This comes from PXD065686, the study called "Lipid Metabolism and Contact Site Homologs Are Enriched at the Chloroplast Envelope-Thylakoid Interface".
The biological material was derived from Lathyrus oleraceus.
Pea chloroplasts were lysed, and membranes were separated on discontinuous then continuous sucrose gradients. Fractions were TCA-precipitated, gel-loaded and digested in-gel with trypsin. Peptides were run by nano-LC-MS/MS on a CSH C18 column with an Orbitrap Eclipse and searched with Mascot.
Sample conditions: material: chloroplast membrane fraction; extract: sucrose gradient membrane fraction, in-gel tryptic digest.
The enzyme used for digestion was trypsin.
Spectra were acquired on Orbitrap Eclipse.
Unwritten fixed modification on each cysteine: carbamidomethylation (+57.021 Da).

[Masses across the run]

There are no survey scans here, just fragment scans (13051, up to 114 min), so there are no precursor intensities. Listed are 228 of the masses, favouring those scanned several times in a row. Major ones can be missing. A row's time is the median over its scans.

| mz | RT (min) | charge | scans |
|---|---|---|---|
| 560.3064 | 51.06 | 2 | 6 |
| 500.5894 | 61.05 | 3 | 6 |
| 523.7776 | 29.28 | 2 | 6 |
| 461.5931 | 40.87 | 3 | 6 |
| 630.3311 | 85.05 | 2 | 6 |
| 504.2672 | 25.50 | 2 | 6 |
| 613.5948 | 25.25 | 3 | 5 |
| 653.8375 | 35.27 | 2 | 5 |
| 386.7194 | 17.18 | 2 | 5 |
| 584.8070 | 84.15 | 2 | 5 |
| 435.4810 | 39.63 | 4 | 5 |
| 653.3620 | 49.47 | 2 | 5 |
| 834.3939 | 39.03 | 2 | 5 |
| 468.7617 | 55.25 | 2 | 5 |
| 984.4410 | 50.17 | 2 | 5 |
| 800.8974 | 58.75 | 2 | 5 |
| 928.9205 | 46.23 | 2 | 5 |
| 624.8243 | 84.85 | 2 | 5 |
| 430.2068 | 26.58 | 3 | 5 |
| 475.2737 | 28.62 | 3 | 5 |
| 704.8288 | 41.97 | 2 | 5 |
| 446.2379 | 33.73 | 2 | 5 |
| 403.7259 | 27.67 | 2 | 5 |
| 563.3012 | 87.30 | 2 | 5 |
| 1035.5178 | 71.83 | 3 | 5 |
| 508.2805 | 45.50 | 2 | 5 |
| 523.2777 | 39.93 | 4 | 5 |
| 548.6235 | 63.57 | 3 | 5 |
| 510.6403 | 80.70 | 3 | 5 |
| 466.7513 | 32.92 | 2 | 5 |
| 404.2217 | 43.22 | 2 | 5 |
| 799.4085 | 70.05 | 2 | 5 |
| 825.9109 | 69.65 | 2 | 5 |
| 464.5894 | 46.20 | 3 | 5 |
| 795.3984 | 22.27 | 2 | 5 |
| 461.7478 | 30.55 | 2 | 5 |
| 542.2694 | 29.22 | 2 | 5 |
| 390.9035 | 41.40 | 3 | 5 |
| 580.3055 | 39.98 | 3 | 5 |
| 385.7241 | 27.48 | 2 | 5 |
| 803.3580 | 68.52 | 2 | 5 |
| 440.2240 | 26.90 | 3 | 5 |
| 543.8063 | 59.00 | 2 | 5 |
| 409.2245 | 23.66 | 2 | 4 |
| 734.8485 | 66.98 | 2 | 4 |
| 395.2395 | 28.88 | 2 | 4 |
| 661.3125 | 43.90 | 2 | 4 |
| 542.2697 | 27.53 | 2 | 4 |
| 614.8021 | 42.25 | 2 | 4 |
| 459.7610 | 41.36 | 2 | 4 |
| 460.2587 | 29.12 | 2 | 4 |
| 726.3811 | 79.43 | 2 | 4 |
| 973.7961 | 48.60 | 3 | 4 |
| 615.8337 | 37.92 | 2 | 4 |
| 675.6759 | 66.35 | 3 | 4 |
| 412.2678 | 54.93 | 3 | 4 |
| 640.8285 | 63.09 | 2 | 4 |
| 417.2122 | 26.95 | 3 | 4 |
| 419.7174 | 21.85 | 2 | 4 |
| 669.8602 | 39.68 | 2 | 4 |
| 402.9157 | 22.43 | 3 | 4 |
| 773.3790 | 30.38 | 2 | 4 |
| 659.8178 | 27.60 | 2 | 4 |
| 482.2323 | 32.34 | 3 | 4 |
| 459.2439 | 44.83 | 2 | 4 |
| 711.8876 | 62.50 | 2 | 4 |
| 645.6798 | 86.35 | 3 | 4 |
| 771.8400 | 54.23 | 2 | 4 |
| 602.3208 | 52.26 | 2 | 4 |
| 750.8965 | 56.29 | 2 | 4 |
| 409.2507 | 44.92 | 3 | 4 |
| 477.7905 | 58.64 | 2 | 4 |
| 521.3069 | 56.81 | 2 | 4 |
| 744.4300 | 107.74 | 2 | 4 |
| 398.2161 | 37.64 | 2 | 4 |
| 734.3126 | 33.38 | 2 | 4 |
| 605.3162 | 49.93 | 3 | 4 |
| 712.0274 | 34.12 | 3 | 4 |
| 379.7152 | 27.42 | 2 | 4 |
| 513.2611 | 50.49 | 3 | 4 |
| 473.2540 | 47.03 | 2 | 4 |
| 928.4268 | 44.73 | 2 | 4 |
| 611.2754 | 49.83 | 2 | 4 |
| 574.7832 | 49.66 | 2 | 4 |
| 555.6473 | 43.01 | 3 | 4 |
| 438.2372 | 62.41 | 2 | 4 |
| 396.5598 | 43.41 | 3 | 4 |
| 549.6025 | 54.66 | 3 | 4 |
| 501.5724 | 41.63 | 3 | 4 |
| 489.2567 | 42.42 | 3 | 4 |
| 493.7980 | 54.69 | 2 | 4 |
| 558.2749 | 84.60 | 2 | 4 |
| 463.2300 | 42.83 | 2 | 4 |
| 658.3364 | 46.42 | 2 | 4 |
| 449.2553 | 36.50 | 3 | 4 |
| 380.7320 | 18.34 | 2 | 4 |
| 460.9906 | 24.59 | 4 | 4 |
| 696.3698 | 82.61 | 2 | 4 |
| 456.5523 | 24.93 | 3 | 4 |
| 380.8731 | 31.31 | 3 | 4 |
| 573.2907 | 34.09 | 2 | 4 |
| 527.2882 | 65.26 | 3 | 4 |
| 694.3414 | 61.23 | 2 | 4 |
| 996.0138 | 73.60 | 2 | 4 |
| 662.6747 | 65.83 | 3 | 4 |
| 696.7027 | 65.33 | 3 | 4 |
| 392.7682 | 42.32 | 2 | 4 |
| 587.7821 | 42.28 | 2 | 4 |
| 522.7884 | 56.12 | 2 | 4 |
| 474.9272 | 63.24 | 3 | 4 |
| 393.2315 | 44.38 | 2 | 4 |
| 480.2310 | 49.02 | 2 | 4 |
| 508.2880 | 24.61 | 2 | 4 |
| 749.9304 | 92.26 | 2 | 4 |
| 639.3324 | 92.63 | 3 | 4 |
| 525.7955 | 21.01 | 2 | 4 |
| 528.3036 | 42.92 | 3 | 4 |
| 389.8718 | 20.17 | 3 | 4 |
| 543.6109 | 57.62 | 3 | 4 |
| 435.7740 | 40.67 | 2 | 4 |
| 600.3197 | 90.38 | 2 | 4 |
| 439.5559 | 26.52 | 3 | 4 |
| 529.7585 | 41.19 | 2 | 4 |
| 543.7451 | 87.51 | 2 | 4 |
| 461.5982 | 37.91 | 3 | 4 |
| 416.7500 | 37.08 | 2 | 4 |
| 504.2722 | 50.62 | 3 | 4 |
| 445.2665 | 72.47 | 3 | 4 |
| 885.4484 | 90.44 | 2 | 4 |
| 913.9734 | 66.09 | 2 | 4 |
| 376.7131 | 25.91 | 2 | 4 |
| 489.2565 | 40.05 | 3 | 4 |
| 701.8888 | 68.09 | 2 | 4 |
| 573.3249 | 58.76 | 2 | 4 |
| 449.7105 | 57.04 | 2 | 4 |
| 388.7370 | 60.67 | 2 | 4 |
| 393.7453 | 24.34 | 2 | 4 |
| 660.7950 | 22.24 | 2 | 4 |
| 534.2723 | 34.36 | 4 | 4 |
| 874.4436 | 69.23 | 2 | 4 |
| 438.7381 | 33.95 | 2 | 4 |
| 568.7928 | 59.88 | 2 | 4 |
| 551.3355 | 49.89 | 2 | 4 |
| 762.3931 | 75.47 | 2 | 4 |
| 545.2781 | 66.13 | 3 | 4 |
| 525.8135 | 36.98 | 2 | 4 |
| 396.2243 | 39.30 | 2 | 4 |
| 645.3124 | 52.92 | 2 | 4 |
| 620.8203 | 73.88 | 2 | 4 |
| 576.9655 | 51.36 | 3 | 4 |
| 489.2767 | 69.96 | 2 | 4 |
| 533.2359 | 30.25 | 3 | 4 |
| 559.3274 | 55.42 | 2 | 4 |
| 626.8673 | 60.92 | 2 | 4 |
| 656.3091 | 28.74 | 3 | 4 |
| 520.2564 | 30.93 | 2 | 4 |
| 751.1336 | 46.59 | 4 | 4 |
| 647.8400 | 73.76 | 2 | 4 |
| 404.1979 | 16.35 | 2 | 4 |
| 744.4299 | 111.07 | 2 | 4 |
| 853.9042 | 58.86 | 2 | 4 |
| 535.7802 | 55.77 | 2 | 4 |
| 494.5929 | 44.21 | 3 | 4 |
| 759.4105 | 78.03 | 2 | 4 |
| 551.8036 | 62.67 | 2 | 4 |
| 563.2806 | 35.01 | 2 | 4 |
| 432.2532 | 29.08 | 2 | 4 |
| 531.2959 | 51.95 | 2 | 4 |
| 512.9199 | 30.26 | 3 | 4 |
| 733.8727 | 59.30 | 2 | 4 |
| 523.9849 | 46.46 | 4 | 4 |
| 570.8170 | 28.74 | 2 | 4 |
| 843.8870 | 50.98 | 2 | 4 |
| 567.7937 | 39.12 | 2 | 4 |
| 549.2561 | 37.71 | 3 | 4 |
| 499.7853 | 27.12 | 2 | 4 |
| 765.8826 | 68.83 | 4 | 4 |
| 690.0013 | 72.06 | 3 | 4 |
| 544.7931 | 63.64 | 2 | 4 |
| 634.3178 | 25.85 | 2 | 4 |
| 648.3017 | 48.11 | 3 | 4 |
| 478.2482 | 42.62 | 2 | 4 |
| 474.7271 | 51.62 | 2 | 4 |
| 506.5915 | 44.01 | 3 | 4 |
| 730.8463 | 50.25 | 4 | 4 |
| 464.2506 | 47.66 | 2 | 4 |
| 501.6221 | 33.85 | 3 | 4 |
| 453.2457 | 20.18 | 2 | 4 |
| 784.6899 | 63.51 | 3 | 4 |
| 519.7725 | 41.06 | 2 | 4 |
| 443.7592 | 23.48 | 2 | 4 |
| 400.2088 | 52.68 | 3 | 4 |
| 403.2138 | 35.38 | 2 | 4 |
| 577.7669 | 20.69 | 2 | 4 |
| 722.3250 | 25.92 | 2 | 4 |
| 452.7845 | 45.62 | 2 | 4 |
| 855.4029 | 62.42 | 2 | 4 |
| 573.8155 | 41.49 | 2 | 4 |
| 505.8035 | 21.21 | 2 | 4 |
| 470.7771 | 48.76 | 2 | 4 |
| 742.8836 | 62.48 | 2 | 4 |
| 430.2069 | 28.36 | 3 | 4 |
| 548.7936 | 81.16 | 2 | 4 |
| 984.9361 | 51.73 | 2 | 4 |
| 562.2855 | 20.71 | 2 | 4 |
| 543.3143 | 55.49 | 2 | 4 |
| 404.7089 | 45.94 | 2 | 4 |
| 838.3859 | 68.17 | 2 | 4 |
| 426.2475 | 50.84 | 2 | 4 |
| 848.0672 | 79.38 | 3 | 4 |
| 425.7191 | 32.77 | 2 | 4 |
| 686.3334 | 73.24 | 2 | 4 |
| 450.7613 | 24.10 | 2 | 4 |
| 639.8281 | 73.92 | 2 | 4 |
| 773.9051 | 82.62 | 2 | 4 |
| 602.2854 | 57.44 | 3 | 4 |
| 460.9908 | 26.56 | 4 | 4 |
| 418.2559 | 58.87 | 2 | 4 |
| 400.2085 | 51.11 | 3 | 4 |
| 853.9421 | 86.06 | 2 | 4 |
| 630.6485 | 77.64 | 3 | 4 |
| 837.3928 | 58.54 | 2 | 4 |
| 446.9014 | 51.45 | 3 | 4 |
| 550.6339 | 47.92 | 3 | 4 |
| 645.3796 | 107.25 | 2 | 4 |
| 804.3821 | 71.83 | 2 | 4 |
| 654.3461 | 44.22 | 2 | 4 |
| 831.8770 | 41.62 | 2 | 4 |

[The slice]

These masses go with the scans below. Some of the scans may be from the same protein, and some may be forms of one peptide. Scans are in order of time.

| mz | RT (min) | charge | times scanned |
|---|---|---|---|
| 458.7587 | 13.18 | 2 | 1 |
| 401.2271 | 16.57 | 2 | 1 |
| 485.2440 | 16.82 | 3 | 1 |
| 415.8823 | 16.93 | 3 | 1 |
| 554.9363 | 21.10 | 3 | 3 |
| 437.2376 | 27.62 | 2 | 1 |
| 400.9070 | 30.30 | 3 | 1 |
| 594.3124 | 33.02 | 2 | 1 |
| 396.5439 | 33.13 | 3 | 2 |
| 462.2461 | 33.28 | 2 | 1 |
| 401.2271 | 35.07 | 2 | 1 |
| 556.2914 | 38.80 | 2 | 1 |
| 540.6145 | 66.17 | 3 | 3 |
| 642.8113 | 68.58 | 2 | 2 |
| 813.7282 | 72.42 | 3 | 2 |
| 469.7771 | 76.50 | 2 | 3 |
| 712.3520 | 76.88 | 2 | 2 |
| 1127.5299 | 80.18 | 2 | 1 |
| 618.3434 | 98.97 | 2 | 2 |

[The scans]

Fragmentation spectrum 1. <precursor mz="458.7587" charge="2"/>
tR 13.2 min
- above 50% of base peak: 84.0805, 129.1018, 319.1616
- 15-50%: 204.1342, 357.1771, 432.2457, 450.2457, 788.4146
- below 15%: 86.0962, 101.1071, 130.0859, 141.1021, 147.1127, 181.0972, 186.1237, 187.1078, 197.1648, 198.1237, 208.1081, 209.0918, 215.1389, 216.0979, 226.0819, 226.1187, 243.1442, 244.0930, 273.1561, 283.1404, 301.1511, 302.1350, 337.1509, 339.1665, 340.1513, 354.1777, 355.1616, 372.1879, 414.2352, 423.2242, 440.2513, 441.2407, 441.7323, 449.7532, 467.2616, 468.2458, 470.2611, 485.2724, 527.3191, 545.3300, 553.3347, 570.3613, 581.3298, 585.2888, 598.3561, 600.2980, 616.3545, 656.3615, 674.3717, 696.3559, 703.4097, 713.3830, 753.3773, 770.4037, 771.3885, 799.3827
First choice: EKNIEVGK (confidence 45%); or KNELGEVK (confidence 10%)
What each peak is for the first candidate: Imm-K-17 (84.0805); y1-18 (129.1018); y2 (204.1342); y4 (432.2457); int NIE (357.1771); parent-17^2 (450.2457); y1 (147.1127); y1-17 (130.0859); y5 (545.3300); y4-18 (414.2352); b4-17 (468.2458); Imm-L/I (86.0962); b6 (713.3830); y2-18 (186.1237); b7 (770.4037); b3-17 (355.1616); b4 (485.2724); parent-18^2 (449.7532); b3 (372.1879); Imm-K (101.1071); b6-17 (696.3559); y2-17 (187.1078); b3-18 (354.1777); y5-18 (527.3191); b7-17 (753.3773); b4-18 (467.2616); int NIE-18 (339.1665)

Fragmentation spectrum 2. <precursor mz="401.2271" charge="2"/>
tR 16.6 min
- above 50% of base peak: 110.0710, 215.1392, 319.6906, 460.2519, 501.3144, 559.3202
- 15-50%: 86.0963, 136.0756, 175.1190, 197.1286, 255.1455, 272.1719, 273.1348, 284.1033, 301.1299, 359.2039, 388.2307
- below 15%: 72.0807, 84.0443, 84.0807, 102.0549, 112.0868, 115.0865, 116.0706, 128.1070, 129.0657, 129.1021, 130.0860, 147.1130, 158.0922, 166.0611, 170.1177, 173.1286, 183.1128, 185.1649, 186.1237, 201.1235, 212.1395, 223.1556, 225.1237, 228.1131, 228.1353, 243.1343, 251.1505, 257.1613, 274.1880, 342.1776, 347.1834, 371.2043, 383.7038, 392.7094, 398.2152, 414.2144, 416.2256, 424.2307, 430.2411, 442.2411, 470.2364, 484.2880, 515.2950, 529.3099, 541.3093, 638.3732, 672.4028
First choice: EIVTSPR (confidence 99%)
Source protein: DUF6821 domain-containing protein (KIW84_012363, A0A9D5BHD1)
What each peak is: y4 (460.2519); y5 (559.3202); a2 (215.1392); y3 (359.2039); y1 (175.1190); y2-17 (255.1455); Imm-L/I (86.0963); y2 (272.1719); Imm-V (72.0807); int VT-28 (173.1286); Imm-E-18 (84.0443); b2 (243.1343); y3-17 (342.1776); int VT (201.1235); y1-17 (158.0922); b2-18 (225.1237); y5-18 (541.3093); parent-17^2 (392.7094); y4-18 (442.2411); a1 (102.0549); int VT-18 (183.1128); Imm-R-17 (112.0868); y6 (672.4028)

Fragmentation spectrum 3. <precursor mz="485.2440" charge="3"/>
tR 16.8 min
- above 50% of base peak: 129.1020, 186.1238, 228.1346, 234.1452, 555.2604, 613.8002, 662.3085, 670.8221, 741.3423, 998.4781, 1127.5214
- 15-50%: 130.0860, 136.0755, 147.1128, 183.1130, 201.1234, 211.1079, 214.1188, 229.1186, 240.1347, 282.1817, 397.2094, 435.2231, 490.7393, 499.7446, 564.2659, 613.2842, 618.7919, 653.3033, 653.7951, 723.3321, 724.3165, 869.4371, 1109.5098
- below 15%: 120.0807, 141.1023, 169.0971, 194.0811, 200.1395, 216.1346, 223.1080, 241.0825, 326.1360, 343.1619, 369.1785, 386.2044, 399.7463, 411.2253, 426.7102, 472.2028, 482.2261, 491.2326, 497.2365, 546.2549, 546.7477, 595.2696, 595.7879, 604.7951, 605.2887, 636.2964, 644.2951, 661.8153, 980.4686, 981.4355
First choice: LNVEEKQESYSK (confidence 99%)
Source protein: Plastid inner envelope membrane protein (FAX1, A0A0B4R6Z8)
What each peak is: y10^2 (613.8002); y9-18^2 (555.2604); y11^2 (670.8221); b2 (228.1346); y1-18 (129.1020); y6 (741.3423); y11-17^2 (662.3085); y2 (234.1452); int NV-28 (186.1238); y9 (1127.5214); y8 (998.4781); y5 (613.2842); y8-18^2 (490.7393); y9^2 (564.2659); y7 (869.4371); b2-17 (211.1079); y6-17 (724.3165); y8^2 (499.7446); y1 (147.1128); int VE-28 (201.1234); Imm-Y (136.0755); y1-17 (130.0860); int VE (229.1186); y7^2 (435.2231); y3 (397.2094); y6-18 (723.3321); int NV (214.1188); y9-18 (1109.5098); y2-18 (216.1346); a2 (200.1395); y5-18 (595.2696); y8-18 (980.4686); int NVE (343.1619); y10-18^2 (604.7951); y10-17^2 (605.2887); y11-18^2 (661.8153); int NVEE (472.2028); y7-17^2 (426.7102); y8-17^2 (491.2326); int EKQ (386.2044)

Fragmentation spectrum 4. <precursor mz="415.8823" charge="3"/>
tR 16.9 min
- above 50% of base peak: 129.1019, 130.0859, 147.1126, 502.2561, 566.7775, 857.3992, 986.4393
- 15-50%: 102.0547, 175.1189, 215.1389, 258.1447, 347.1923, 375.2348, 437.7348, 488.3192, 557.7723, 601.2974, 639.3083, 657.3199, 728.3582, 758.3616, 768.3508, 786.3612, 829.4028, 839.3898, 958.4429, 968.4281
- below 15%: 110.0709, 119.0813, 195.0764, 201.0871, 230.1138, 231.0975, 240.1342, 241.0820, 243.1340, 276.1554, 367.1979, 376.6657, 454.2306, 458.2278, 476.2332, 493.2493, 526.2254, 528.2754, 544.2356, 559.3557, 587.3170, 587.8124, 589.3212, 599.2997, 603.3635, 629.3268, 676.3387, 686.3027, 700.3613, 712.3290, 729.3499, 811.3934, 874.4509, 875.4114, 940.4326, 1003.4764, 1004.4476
First choice: IEEERIEAEK (confidence 99%)
Source protein: Large ribosomal subunit protein bL9c (RPL9, P11894)
What each peak is: y9^2 (566.7775); y1-18 (129.1019); y1 (147.1126); y1-17 (130.0859); y8^2 (502.2561); a2 (215.1389); y9-18^2 (557.7723); y2-18 (258.1447); y7^2 (437.7348); b5 (657.3199); Imm-E (102.0547); y3 (347.1923); b5-18 (639.3083); y8-18^2 (493.2493); b2 (243.1340); y2 (276.1554); int EEER (544.2356); a5 (629.3268); int EERI (528.2754); y5 (589.3212); int EA (201.0871); y4 (476.2332); y4-18 (458.2278)
Likely co-fragmented peptide: ACRPNSALTVR (3+), giving y1 (175.1189); y3 (375.2348); y4 (488.3192); y5 (559.3557); b6 (686.3027)

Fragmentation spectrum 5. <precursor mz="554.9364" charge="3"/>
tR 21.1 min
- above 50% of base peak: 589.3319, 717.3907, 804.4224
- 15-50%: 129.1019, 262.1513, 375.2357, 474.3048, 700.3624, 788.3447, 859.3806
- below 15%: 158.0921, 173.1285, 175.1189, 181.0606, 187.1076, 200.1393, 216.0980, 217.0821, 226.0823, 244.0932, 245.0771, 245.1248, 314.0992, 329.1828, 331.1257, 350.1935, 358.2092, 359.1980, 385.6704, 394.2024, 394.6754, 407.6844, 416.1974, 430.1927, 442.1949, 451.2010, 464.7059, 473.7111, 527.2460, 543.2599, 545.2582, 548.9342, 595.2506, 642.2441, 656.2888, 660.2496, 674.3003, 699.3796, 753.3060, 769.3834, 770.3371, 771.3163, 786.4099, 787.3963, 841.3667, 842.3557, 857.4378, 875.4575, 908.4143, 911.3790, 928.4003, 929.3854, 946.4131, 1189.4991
First choice: AKETDENASQDVLSR (confidence 75%); or KAETDENASQDVLSR (confidence 20%)
Source protein: Ubiquitin-like protease family profile domain-containing protein (KIW84_061068, A0A9D4W1D4), if the peptide is right
What each peak is for the first candidate: y5 (589.3319); y6 (717.3907); y7 (804.4224); y3 (375.2357); y4 (474.3048); b7 (788.3447); y6-17 (700.3624); b8 (859.3806); y2 (262.1513); b6 (674.3003); b5 (545.2582); y6-18^2 (350.1935); b2 (200.1393); y1 (175.1189); y7-17 (787.3963); b7-17 (771.3163); y8 (875.4575); b7^2 (394.6754); b9-18 (928.4003); b11 (1189.4991); b8-17 (842.3557); int SQ (216.0980); b9 (946.4131); int SQD (331.1257); b8^2 (430.1927); y7-18 (786.4099); b3 (329.1828); b6-18 (656.2888); y2-17 (245.1248); int EN (244.0932); b8-18 (841.3667); b7-18 (770.3371); y7-17^2 (394.2024); y6-18 (699.3796); b9^2 (473.7111); b9-17 (929.3854); b9-18^2 (464.7059); y1-17 (158.0921); int DE (245.0771); y3-17 (358.2092); int EN-18 (226.0823); int TD (217.0821); b5-18 (527.2460); y6^2 (359.1980); b11^2 (595.2506); parent-18^3 (548.9342); b7-18^2 (385.6704)

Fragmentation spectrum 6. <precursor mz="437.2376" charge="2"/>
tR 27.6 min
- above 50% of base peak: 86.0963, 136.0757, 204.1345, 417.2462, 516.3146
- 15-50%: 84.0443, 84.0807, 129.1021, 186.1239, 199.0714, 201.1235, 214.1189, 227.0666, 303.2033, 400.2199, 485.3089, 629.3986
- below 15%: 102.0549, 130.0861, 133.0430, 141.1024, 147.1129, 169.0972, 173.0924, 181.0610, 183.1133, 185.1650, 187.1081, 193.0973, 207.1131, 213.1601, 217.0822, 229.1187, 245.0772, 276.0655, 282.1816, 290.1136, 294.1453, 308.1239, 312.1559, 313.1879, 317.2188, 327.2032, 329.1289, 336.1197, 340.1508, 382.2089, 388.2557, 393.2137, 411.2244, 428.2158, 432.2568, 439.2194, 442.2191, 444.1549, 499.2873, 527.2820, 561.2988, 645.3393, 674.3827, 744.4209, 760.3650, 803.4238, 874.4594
First choice: EDIVNVGK (confidence 99%)
Source protein: Large ribosomal subunit protein bL9c (RPL9, P11894)
What each peak is: Imm-L/I (86.0963); y5 (516.3146); y4 (417.2462); y2 (204.1345); y3 (303.2033); y2-18 (186.1239); int VN (214.1189); y1-18 (129.1021); b2-18 (227.0666); y6 (629.3986); Imm-E-18 (84.0443); y4-17 (400.2199); Imm-K-17 (84.0807); y1 (147.1129); b2 (245.0772); a1 (102.0549); int IVN (327.2032); y1-17 (130.0861); int IV-28 (185.1650); a2 (217.0822); b3-18 (340.1508); b4-18 (439.2194); int VNV (313.1879); y5-17 (499.2873); y7 (744.4209); int IV (213.1601); y2-17 (187.1081)
Likely co-fragmented peptide: LDCPAIGK (2+), giving b2 (229.1187); y3 (317.2188); y4 (388.2557); y5 (485.3089); y6 (645.3393); y7 (760.3650)

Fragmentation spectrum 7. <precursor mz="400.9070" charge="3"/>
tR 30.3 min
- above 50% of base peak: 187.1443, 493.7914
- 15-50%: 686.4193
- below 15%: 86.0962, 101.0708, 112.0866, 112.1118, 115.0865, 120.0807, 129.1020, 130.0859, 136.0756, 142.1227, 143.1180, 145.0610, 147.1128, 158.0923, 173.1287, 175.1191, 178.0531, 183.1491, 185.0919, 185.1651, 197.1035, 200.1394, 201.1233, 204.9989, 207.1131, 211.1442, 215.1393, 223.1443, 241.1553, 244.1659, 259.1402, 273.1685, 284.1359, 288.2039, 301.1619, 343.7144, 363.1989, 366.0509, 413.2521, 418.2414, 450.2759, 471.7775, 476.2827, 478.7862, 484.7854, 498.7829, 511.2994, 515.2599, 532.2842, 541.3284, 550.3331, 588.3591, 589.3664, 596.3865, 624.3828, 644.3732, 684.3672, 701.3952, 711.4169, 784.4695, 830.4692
First choice: TLSGRPLLSTR (confidence 99%)
Source protein: S1 motif domain-containing protein (KIW84_065128, A0A9D4WEK3)
What each peak is: y9^2 (493.7914); a2 (187.1443); y6 (686.4193); y1 (175.1191); y10^2 (550.3331); int SGR (301.1619); Imm-L/I (86.0962); y8^2 (450.2759); y4 (476.2827); y3 (363.1989); y9-18^2 (484.7854); y10-18^2 (541.3284); b2 (215.1393); y6^2 (343.7144); y1-17 (158.0923); y5 (589.3664); int LS-28 (173.1287); int PL-28 (183.1491); y2-17 (259.1402); int PL (211.1442); Imm-R-17 (112.0866); y7-17^2 (413.2521); int LS (201.1233); int SG (145.0610)

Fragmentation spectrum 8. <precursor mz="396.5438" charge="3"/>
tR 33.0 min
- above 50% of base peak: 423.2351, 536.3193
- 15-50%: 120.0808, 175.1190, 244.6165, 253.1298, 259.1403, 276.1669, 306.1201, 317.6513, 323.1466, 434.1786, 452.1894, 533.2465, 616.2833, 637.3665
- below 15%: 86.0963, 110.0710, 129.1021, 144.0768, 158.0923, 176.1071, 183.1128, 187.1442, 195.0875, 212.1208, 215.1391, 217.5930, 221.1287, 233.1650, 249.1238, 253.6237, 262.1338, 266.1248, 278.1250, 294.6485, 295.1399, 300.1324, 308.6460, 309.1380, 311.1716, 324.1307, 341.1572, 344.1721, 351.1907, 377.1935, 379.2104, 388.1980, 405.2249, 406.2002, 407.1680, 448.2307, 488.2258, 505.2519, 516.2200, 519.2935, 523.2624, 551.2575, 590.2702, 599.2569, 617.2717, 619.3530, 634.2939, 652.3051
First choice: EGHQVTLFTR (confidence 99%)
Source protein: Chloroplast stem-loop binding protein of 41 kDa b (KIW84_030679, A0A9D4XT18)
What each peak is: y3 (423.2351); y4 (536.3193); b4-18 (434.1786); y2 (276.1669); y1 (175.1190); Imm-F (120.0808); b3-18 (306.1201); y5 (637.3665); int GHQ (323.1466); b6-18^2 (317.6513); y2-17 (259.1403); b4 (452.1894); b5-18 (533.2465); b3 (324.1307); b6-18 (634.2939); Imm-H (110.0710); b5 (551.2575); Imm-L/I (86.0963); int TL-28 (187.1442); int FT-28 (221.1287); y1-17 (158.0923); int HQ (266.1248); y3-18 (405.2249); int GH (195.0875); int FT (249.1238); b6 (652.3051); b4-18^2 (217.5930); a5 (523.2624); y3^2 (212.1208); y5-18 (619.3530); int TL (215.1391); y4-17 (519.2935)

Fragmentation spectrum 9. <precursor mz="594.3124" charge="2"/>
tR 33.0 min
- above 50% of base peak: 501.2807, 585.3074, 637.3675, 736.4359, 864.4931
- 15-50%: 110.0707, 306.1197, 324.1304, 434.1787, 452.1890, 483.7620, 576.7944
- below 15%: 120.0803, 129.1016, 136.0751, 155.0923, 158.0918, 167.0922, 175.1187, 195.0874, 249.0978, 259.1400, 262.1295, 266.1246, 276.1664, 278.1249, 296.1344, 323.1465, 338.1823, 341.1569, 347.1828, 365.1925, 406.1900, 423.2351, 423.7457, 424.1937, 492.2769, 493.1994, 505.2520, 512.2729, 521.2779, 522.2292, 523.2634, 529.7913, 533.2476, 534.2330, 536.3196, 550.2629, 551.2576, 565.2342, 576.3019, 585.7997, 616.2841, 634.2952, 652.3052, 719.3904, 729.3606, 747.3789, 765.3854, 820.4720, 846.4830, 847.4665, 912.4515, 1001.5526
Same neutral mass as scan 8, in a different charge state and at about the same time. The peaks in common include that scan's b4, b5, b6, y1, y2, y3, y4 and y5.
First choice: EGHQVTLFTR (confidence 99%)
Source protein: Chloroplast stem-loop binding protein of 41 kDa b (KIW84_030679, A0A9D4XT18)
What each peak is: y7 (864.4931); y6 (736.4359); y5 (637.3675); parent-18^2 (585.3074); y8^2 (501.2807); Imm-H (110.0707); b3 (324.1304); b3-18 (306.1197); b4-18 (434.1787); b4 (452.1890); y3 (423.2351); y4 (536.3196); y9^2 (529.7913); y1 (175.1187); int HQ (266.1246); y7-17 (847.4665); parent-17^2 (585.7997); int GHQ (323.1465); b5 (551.2576); b5-18 (533.2476); int GH (195.0874); y7-18 (846.4830); y2 (276.1664); y9-17^2 (521.2779); y2-17 (259.1400); y7-18^2 (423.7457); b6-18 (634.2952); Imm-F (120.0803); a4 (424.1937); b7-18 (747.3789); a5 (523.2634); b8 (912.4515); y1-17 (158.0918); y8-18^2 (492.2769); b6 (652.3052); a3 (296.1344); b7 (765.3854); int HQV (365.1925); y8 (1001.5526); b5-17 (534.2330); int GH-28 (167.0922)

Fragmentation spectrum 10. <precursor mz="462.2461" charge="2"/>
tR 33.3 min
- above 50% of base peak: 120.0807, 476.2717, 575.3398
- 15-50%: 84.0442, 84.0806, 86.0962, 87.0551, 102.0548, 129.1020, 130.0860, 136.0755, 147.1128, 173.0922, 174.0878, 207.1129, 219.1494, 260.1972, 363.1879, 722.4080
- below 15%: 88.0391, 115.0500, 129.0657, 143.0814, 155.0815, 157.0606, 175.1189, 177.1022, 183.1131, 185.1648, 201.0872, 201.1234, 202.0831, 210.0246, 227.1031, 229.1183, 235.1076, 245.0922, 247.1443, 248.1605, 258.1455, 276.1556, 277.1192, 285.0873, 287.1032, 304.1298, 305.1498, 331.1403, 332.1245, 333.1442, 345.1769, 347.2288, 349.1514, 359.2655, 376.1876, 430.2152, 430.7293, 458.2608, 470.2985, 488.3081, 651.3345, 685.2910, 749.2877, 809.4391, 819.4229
First choice: NSFVLSEK (confidence 99%)
Source protein: S1 motif domain-containing protein (KIW84_065128, A0A9D4WEK3)
What each peak is: Imm-F (120.0807); y4 (476.2717); y5 (575.3398); y1 (147.1128); y6 (722.4080); y3 (363.1879); y1-18 (129.1020); y1-17 (130.0860); Imm-K-17 (84.0806); Imm-L/I (86.0962); a2 (174.0878); Imm-E (102.0548); int SF-28 (207.1129); Imm-E-18 (84.0442); a1 (87.0551); int FV-28 (219.1494); y7 (809.4391); b3 (349.1514); b2 (202.0831); y2 (276.1556); int FV (247.1443); y4-18 (458.2608); y2-18 (258.1455); int LS (201.1234); b3-18 (331.1403); b3-17 (332.1245); int SF (235.1076); int LS-18 (183.1131); y3-18 (345.1769)

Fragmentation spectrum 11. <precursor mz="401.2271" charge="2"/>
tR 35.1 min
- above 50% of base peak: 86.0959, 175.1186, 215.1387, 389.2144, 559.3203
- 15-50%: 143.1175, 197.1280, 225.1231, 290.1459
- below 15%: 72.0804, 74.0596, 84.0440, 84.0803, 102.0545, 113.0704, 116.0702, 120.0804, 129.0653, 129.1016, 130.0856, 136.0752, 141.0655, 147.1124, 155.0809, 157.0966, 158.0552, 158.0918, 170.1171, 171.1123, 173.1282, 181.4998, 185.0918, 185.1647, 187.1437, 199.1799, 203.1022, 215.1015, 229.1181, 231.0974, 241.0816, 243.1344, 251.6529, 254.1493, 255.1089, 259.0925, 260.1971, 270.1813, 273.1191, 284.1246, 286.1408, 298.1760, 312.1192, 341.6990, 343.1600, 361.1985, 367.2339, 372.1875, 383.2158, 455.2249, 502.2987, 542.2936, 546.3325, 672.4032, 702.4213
First choice: ELGLVDR (confidence 99%)
Source protein: threonine synthase (KIW84_058014, A0A9D4X2Q2)
What each peak is: y5 (559.3203); y3 (389.2144); Imm-L/I (86.0959); y1 (175.1186); a2 (215.1387); int LG-28 (143.1175); y2 (290.1459); b2-18 (225.1231); Imm-E-18 (84.0440); y4 (502.2987); y2-17 (273.1191); Imm-V (72.0804); y3-17 (372.1875); a1 (102.0545); y1-17 (158.0918); int LG (171.1123); y6 (672.4032); y5-17 (542.2936); b2 (243.1344); y4^2 (251.6529); int VD (215.1015); int GLV (270.1813)

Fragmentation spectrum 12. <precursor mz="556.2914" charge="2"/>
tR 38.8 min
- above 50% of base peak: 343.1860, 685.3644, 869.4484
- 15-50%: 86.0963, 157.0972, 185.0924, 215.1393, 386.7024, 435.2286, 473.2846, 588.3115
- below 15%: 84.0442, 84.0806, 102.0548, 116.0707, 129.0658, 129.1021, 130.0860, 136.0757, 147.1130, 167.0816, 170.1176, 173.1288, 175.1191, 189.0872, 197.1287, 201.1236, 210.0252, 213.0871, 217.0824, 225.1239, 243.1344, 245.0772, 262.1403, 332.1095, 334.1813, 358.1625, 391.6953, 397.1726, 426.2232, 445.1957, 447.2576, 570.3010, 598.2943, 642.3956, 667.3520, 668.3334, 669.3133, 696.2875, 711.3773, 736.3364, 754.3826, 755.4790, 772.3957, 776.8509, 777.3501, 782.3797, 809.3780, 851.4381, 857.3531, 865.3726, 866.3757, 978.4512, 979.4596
First choice: EIPSPN(deam)GGAIR (confidence 99%)
Source protein: Protease Do-like 5 (KIW84_015113, A0A9D5BPN0)
What each peak is: y7^2 (343.1860); y7 (685.3644); y9 (869.4484); a2 (215.1393); y9^2 (435.2286); int PS (185.0924); y6 (588.3115); y5 (473.2846); Imm-L/I (86.0963); int PS-28 (157.0972); y8^2 (386.7024); y8 (772.3957); b2 (243.1344); y1 (175.1191); Imm-E-18 (84.0442); a1 (102.0548); y9-18^2 (426.2232); b2-18 (225.1239); int GA (129.0658); int PS-18 (167.0816); y9-18 (851.4381); int PN(deam) (213.0871); y8-18 (754.3826); y7-17 (668.3334); int PSPN(deam) (397.1726)

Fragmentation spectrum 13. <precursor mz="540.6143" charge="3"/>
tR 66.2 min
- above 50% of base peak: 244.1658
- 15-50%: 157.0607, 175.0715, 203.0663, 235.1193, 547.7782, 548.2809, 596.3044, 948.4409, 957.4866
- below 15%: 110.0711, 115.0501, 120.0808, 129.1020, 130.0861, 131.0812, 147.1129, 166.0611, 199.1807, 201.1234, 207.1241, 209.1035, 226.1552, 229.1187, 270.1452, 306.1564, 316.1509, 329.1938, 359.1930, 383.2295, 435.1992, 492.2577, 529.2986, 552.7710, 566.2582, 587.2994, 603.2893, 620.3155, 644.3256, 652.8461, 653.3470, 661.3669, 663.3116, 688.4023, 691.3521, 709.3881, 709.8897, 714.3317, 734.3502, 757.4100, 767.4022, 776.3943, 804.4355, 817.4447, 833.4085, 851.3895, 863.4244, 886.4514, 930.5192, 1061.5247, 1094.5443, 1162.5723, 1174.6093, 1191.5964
First choice: SDLLPHAEIDAVDPK (confidence 99%)
Source protein: Chloroplast stem-loop binding protein of 41 kDa b (KIW84_030679, A0A9D4XT18)
What each peak is: y2 (244.1658); y11^2 (596.3044); int PH (235.1193); int PHAEI (548.2809); b2 (203.0663); a2 (175.0715); y9 (957.4866); y10^2 (547.7782); b3 (316.1509); y1-18 (129.1020); int PHAEID (663.3116); int PHAE (435.1992); y1 (147.1129); y6 (644.3256); y5 (529.2986); y8 (886.4514); y12^2 isotope (653.3470); Imm-H (110.0711); y12^2 (652.8461); y11 (1191.5964); y3 (359.1930); int DL-28 (201.1234); int PHA (306.1564); int PH-28 (207.1241); y10 (1094.5443); y13^2 isotope (709.8897); y7 (757.4100); y13^2 (709.3881); int HA (209.1035); y11-18^2 (587.2994); b11 (1162.5723); b8 (863.4244); y1-17 (130.0861); int DL (229.1187)
Likely co-fragmented peptide: KPLTTFELAQYGPR (3+), giving b2 (226.1552); y3 (329.1938); y4 (492.2577); y5 (620.3155); b6 (688.4023); y6 (691.3521); y7 (804.4355); b7 (817.4447)

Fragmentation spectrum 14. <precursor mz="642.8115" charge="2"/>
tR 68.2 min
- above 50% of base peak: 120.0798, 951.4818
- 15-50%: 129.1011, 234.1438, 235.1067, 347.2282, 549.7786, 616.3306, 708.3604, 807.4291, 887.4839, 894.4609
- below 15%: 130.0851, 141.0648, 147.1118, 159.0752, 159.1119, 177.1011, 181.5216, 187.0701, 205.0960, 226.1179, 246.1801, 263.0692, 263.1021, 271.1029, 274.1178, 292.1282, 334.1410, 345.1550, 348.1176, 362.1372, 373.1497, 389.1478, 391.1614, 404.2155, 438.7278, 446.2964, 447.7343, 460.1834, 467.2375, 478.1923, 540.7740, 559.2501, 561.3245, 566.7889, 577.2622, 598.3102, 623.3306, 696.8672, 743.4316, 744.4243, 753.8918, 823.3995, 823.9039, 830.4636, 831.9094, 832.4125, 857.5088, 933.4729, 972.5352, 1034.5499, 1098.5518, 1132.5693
First choice: ADFGSVM(ox)DVLSK (confidence 99%)
Source protein: threonine synthase (KIW84_058014, A0A9D4X2Q2)
What each peak is: Imm-F (120.0798); y9 (951.4818); y1-18 (129.1011); y6 (708.3604); y8 (894.4609); y9-64 (887.4839); y7 (807.4291); y2 (234.1438); y3 (347.2282); y10^2 (549.7786); int DF-28 (235.1067); y5 (561.3245); y10-18^2 (540.7740); y8-64 (830.4636); y10 (1098.5518); y1 (147.1118); y4 (446.2964); int FG (205.0960); b2 (187.0701); y7-64 (743.4316); a2 (159.0752); int VM(ox)D (362.1372); y9-18 (933.4729); y10-64 (1034.5499); int FGS (292.1282); y1-17 (130.0851); b5-18 (460.1834); b4 (391.1614); y9-18^2 (467.2375); b3 (334.1410); y8^2 (447.7343); b6-18 (559.2501); int FGS-18 (274.1178); b4-18 (373.1497); int DF (263.1021); y7^2 (404.2155); y8-18^2 (438.7278); int FG-28 (177.1011); b5 (478.1923); b6 (577.2622); int M(ox)D (263.0692)

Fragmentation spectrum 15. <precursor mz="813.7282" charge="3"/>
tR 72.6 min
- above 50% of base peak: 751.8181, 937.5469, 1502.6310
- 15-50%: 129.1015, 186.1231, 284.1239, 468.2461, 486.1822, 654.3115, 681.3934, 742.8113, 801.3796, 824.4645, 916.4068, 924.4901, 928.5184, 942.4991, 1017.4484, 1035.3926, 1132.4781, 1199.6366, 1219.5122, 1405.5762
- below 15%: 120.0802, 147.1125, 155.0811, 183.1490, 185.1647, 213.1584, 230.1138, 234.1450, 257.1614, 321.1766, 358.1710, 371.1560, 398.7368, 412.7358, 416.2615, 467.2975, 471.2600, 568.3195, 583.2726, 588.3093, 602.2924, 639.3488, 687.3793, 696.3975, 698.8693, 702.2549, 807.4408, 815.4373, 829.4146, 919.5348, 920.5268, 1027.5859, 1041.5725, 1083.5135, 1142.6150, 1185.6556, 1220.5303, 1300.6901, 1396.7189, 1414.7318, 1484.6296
First choice: GKAPITQQLPGESDTDFADFSSK (confidence 99%)
Source protein: Chloroplast stem-loop binding protein of 41 kDa b (KIW84_030679, A0A9D4XT18)
What each peak is: y14^2 (751.8181); b9 (937.5469); y14 (1502.6310); y7 (801.3796); y11 (1219.5122); y9 (1017.4484); b8 (824.4645); y8 (916.4068); y14-18^2 (742.8113); y13 (1405.5762); y10 (1132.4781); y4 (468.2461); int PGE (284.1239); y6 (654.3115); b2 (186.1231); y1-18 (129.1015); int PGESD (486.1822); int PITQQL (681.3934); y3 (321.1766); b5 (467.2975); b9-17 (920.5268); y5 (583.2726); b8^2 (412.7358); b7 (696.3975); b9-18 (919.5348); int PG (155.0811); y14-18 (1484.6296); int TQQ (358.1710); y2 (234.1450); b8-17 (807.4408); int PGES (371.1560); int TQ (230.1138); int ITQQ (471.2600); b3 (257.1614); b3-18^2 (120.0802); y1 (147.1125)

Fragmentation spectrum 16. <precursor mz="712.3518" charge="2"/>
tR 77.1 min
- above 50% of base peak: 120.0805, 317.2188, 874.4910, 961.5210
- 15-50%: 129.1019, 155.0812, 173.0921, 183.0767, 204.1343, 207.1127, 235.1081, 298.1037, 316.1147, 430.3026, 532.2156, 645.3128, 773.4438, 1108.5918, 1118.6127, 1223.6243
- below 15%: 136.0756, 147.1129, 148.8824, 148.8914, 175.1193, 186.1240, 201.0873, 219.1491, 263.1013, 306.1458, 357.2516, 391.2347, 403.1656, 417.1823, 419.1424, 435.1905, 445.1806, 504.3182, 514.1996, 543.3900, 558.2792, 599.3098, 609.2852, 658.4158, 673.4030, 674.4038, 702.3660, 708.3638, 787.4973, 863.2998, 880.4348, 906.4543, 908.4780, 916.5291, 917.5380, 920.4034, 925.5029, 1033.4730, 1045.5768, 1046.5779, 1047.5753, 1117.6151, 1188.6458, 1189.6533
First choice: EADFSTDDIILGK (confidence 99%)
Source protein: Chloroplast stem-loop binding protein of 41 kDa b (KIW84_030679, A0A9D4XT18)
What each peak is: y9 (961.5210); Imm-F (120.0805); y3 (317.2188); y8 (874.4910); b3-18 (298.1037); int FS (235.1081); y2 (204.1343); y4 (430.3026); int FS-28 (207.1127); y10 (1108.5918); a2 (173.0921); b3 (316.1147); y7 (773.4438); y11 (1223.6243); b2-18 (183.0767); y1-18 (129.1019); y6 (658.4158); int STDD (419.1424); y1 (147.1129); y5 (543.3900); int DF (263.1013); y2-18 (186.1240); b2 (201.0873); b8-18 (863.2998)

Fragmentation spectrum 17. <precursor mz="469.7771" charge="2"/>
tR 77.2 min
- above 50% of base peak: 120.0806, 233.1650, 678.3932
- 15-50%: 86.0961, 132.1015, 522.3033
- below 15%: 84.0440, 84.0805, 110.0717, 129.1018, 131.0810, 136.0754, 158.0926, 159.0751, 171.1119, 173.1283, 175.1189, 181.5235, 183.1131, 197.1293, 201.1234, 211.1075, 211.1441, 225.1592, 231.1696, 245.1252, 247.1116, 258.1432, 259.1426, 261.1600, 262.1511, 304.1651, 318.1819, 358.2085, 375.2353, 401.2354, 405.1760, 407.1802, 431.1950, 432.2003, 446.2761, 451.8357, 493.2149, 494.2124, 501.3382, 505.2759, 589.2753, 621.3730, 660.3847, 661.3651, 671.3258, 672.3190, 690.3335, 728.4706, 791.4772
First choice: FIGVFLSR (confidence 99%)
Source protein: Chloroplast stem-loop binding protein of 41 kDa b (KIW84_030679, A0A9D4XT18)
What each peak is: y6 (678.3932); a2 (233.1650); Imm-F (120.0806); Imm-L/I (86.0961); y4 (522.3033); y7 (791.4772); b2 (261.1600); y1 (175.1189); y2-17 (245.1252); b3 (318.1819); int GVF (304.1651); y5 (621.3730); y3 (375.2353); int LS (201.1234); int LS-28 (173.1283); int LS-18 (183.1131); y6-18 (660.3847); y2 (262.1511); y6-17 (661.3651); y4-17 (505.2759); y3-17 (358.2085); int IG (171.1119); y1-17 (158.0926)

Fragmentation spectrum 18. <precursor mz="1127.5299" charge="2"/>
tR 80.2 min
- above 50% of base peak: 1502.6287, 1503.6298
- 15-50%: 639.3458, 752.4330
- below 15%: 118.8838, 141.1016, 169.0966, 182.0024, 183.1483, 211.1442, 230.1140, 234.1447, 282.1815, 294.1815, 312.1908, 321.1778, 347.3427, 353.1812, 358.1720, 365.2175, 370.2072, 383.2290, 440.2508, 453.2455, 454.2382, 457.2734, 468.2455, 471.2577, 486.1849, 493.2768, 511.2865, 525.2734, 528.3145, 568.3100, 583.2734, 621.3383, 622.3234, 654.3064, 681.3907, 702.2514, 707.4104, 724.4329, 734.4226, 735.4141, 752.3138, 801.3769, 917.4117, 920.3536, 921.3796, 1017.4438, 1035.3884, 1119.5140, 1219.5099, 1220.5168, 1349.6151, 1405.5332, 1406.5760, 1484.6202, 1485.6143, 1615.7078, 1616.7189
Relative to scan 15, the neutral mass is about 185.12 Da lighter. Recurring here: scan 15's y3, y4, y5, y6, y7, y9, y11 and y14. Moved by the same mass: scan 15's b5 to 282.1815 (b3 here), b7 to 511.2865 (b5 here), b8 to 639.3458 (b6 here), b9 to 752.4330 (b7 here).
First choice: APITQQLPGESDTDFADFSSK (confidence 99%)
Source protein: Chloroplast stem-loop binding protein of 41 kDa b (KIW84_030679, A0A9D4XT18)
What each peak is: y14 isotope (1503.6298); y14 (1502.6287); b6 (639.3458); b7 (752.4330); y7 (801.3769); int TQQ (358.1720); b4 (383.2290); b5 (511.2865); y4 (468.2455); a7 (724.4329); y9 (1017.4438); y14-17 (1485.6143); int PIT-18 (294.1815); b6-17 (622.3234); y11 isotope (1220.5168); b7-18 (734.4226); y11 (1219.5099); int PITQQ (568.3100); a2 (141.1016); y5 (583.2734); y2 (234.1447); int PITQ (440.2508); b4-18 (365.2175); int TQ (230.1140); int ITQQ (471.2577); b5-18 (493.2768); y14-18 (1484.6202); int PI-28 (183.1483); y3 (321.1778); int PIT (312.1908); b2 (169.0966); int PITQQL (681.3907); y6 (654.3064); y15 (1615.7078); int PI (211.1442); b6-18 (621.3383); int PGESD (486.1849); int QQL (370.2072); b3 (282.1815)

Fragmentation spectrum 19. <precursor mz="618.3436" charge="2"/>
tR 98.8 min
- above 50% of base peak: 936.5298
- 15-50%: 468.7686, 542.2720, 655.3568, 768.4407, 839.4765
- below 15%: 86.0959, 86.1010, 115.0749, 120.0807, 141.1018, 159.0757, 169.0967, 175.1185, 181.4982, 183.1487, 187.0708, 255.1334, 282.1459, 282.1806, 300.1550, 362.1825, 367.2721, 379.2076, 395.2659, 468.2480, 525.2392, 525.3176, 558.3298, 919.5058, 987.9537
First choice: DALPALLYGFR (confidence 99%)
Source protein: Ubiquitin-like protease family profile domain-containing protein (KIW84_061068, A0A9D4W1D4)
What each peak is: y8 (936.5298); y6 (768.4407); y8^2 (468.7686); y5 (655.3568); y7 (839.4765); y4 (542.2720); a2 (159.0757); int ALP (282.1806); b2 (187.0708); int PA (169.0967); int PA-28 (141.1018); Imm-L/I (86.0959); y3 (379.2076); b3 (300.1550); int LPAL (395.2659); y1 (175.1185); y8-17 (919.5058); b5 (468.2480); int PALLY (558.3298); Imm-F (120.0807); y3-17 (362.1825); b3-18 (282.1459)

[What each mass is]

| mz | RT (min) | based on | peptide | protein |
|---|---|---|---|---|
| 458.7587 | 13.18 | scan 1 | EKNIEVGK (only a guess) | - |
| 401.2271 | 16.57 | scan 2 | EIVTSPR | DUF6821 domain-containing protein (A0A9D5BHD1) |
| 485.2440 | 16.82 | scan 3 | LNVEEKQESYSK | FAX1 |
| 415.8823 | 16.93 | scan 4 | IEEERIEAEK | RPL9 |
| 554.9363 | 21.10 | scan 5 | AKETDENASQDVLSR (uncertain) | Ubiquitin-like protease family profile domain-containing protein (A0A9D4W1D4), if the peptide is right |
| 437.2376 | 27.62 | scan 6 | EDIVNVGK | RPL9 |
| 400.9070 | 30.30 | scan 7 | TLSGRPLLSTR | S1 motif domain-containing protein (A0A9D4WEK3) |
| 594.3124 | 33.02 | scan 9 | EGHQVTLFTR | Chloroplast stem-loop binding protein of 41 kDa b (A0A9D4XT18) |
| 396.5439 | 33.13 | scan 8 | EGHQVTLFTR | Chloroplast stem-loop binding protein of 41 kDa b (A0A9D4XT18) |
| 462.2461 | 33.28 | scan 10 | NSFVLSEK | S1 motif domain-containing protein (A0A9D4WEK3) |
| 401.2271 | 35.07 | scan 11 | ELGLVDR | threonine synthase (A0A9D4X2Q2) |
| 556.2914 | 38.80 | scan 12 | EIPSPN(deam)GGAIR | Protease Do-like 5 (A0A9D5BPN0) |
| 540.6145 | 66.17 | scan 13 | SDLLPHAEIDAVDPK | Chloroplast stem-loop binding protein of 41 kDa b (A0A9D4XT18) |
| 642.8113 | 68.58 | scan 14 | ADFGSVM(ox)DVLSK | threonine synthase (A0A9D4X2Q2) |
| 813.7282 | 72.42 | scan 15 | GKAPITQQLPGESDTDFADFSSK | Chloroplast stem-loop binding protein of 41 kDa b (A0A9D4XT18) |
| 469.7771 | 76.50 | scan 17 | FIGVFLSR | Chloroplast stem-loop binding protein of 41 kDa b (A0A9D4XT18) |
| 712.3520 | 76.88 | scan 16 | EADFSTDDIILGK | Chloroplast stem-loop binding protein of 41 kDa b (A0A9D4XT18) |
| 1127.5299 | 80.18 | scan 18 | APITQQLPGESDTDFADFSSK | Chloroplast stem-loop binding protein of 41 kDa b (A0A9D4XT18) |
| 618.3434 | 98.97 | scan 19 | DALPALLYGFR | Ubiquitin-like protease family profile domain-containing protein (A0A9D4W1D4) |

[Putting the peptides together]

- Scans 4 and 6: 2 peptides of Large ribosomal subunit protein bL9c (RPL9, P11894). These scans cover residues 53-60 and 95-104 of its 194 residues.
- Scans 7 and 10: 2 peptides of S1 motif domain-containing protein (KIW84_065128, A0A9D4WEK3). These scans cover residues 286-296 and 375-382 of its 529 residues.
- Scans 8, 9, 13, 15, 16, 17 and 18: 6 peptides of Chloroplast stem-loop binding protein of 41 kDa b (KIW84_030679, A0A9D4XT18). These scans cover residues 64-71, 76-108, 170-184 and 361-373 of its 533 residues.
- Scans 11 and 14: 2 peptides of threonine synthase (KIW84_058014, A0A9D4X2Q2). These scans cover residues 362-368 and 516-527 of its 537 residues.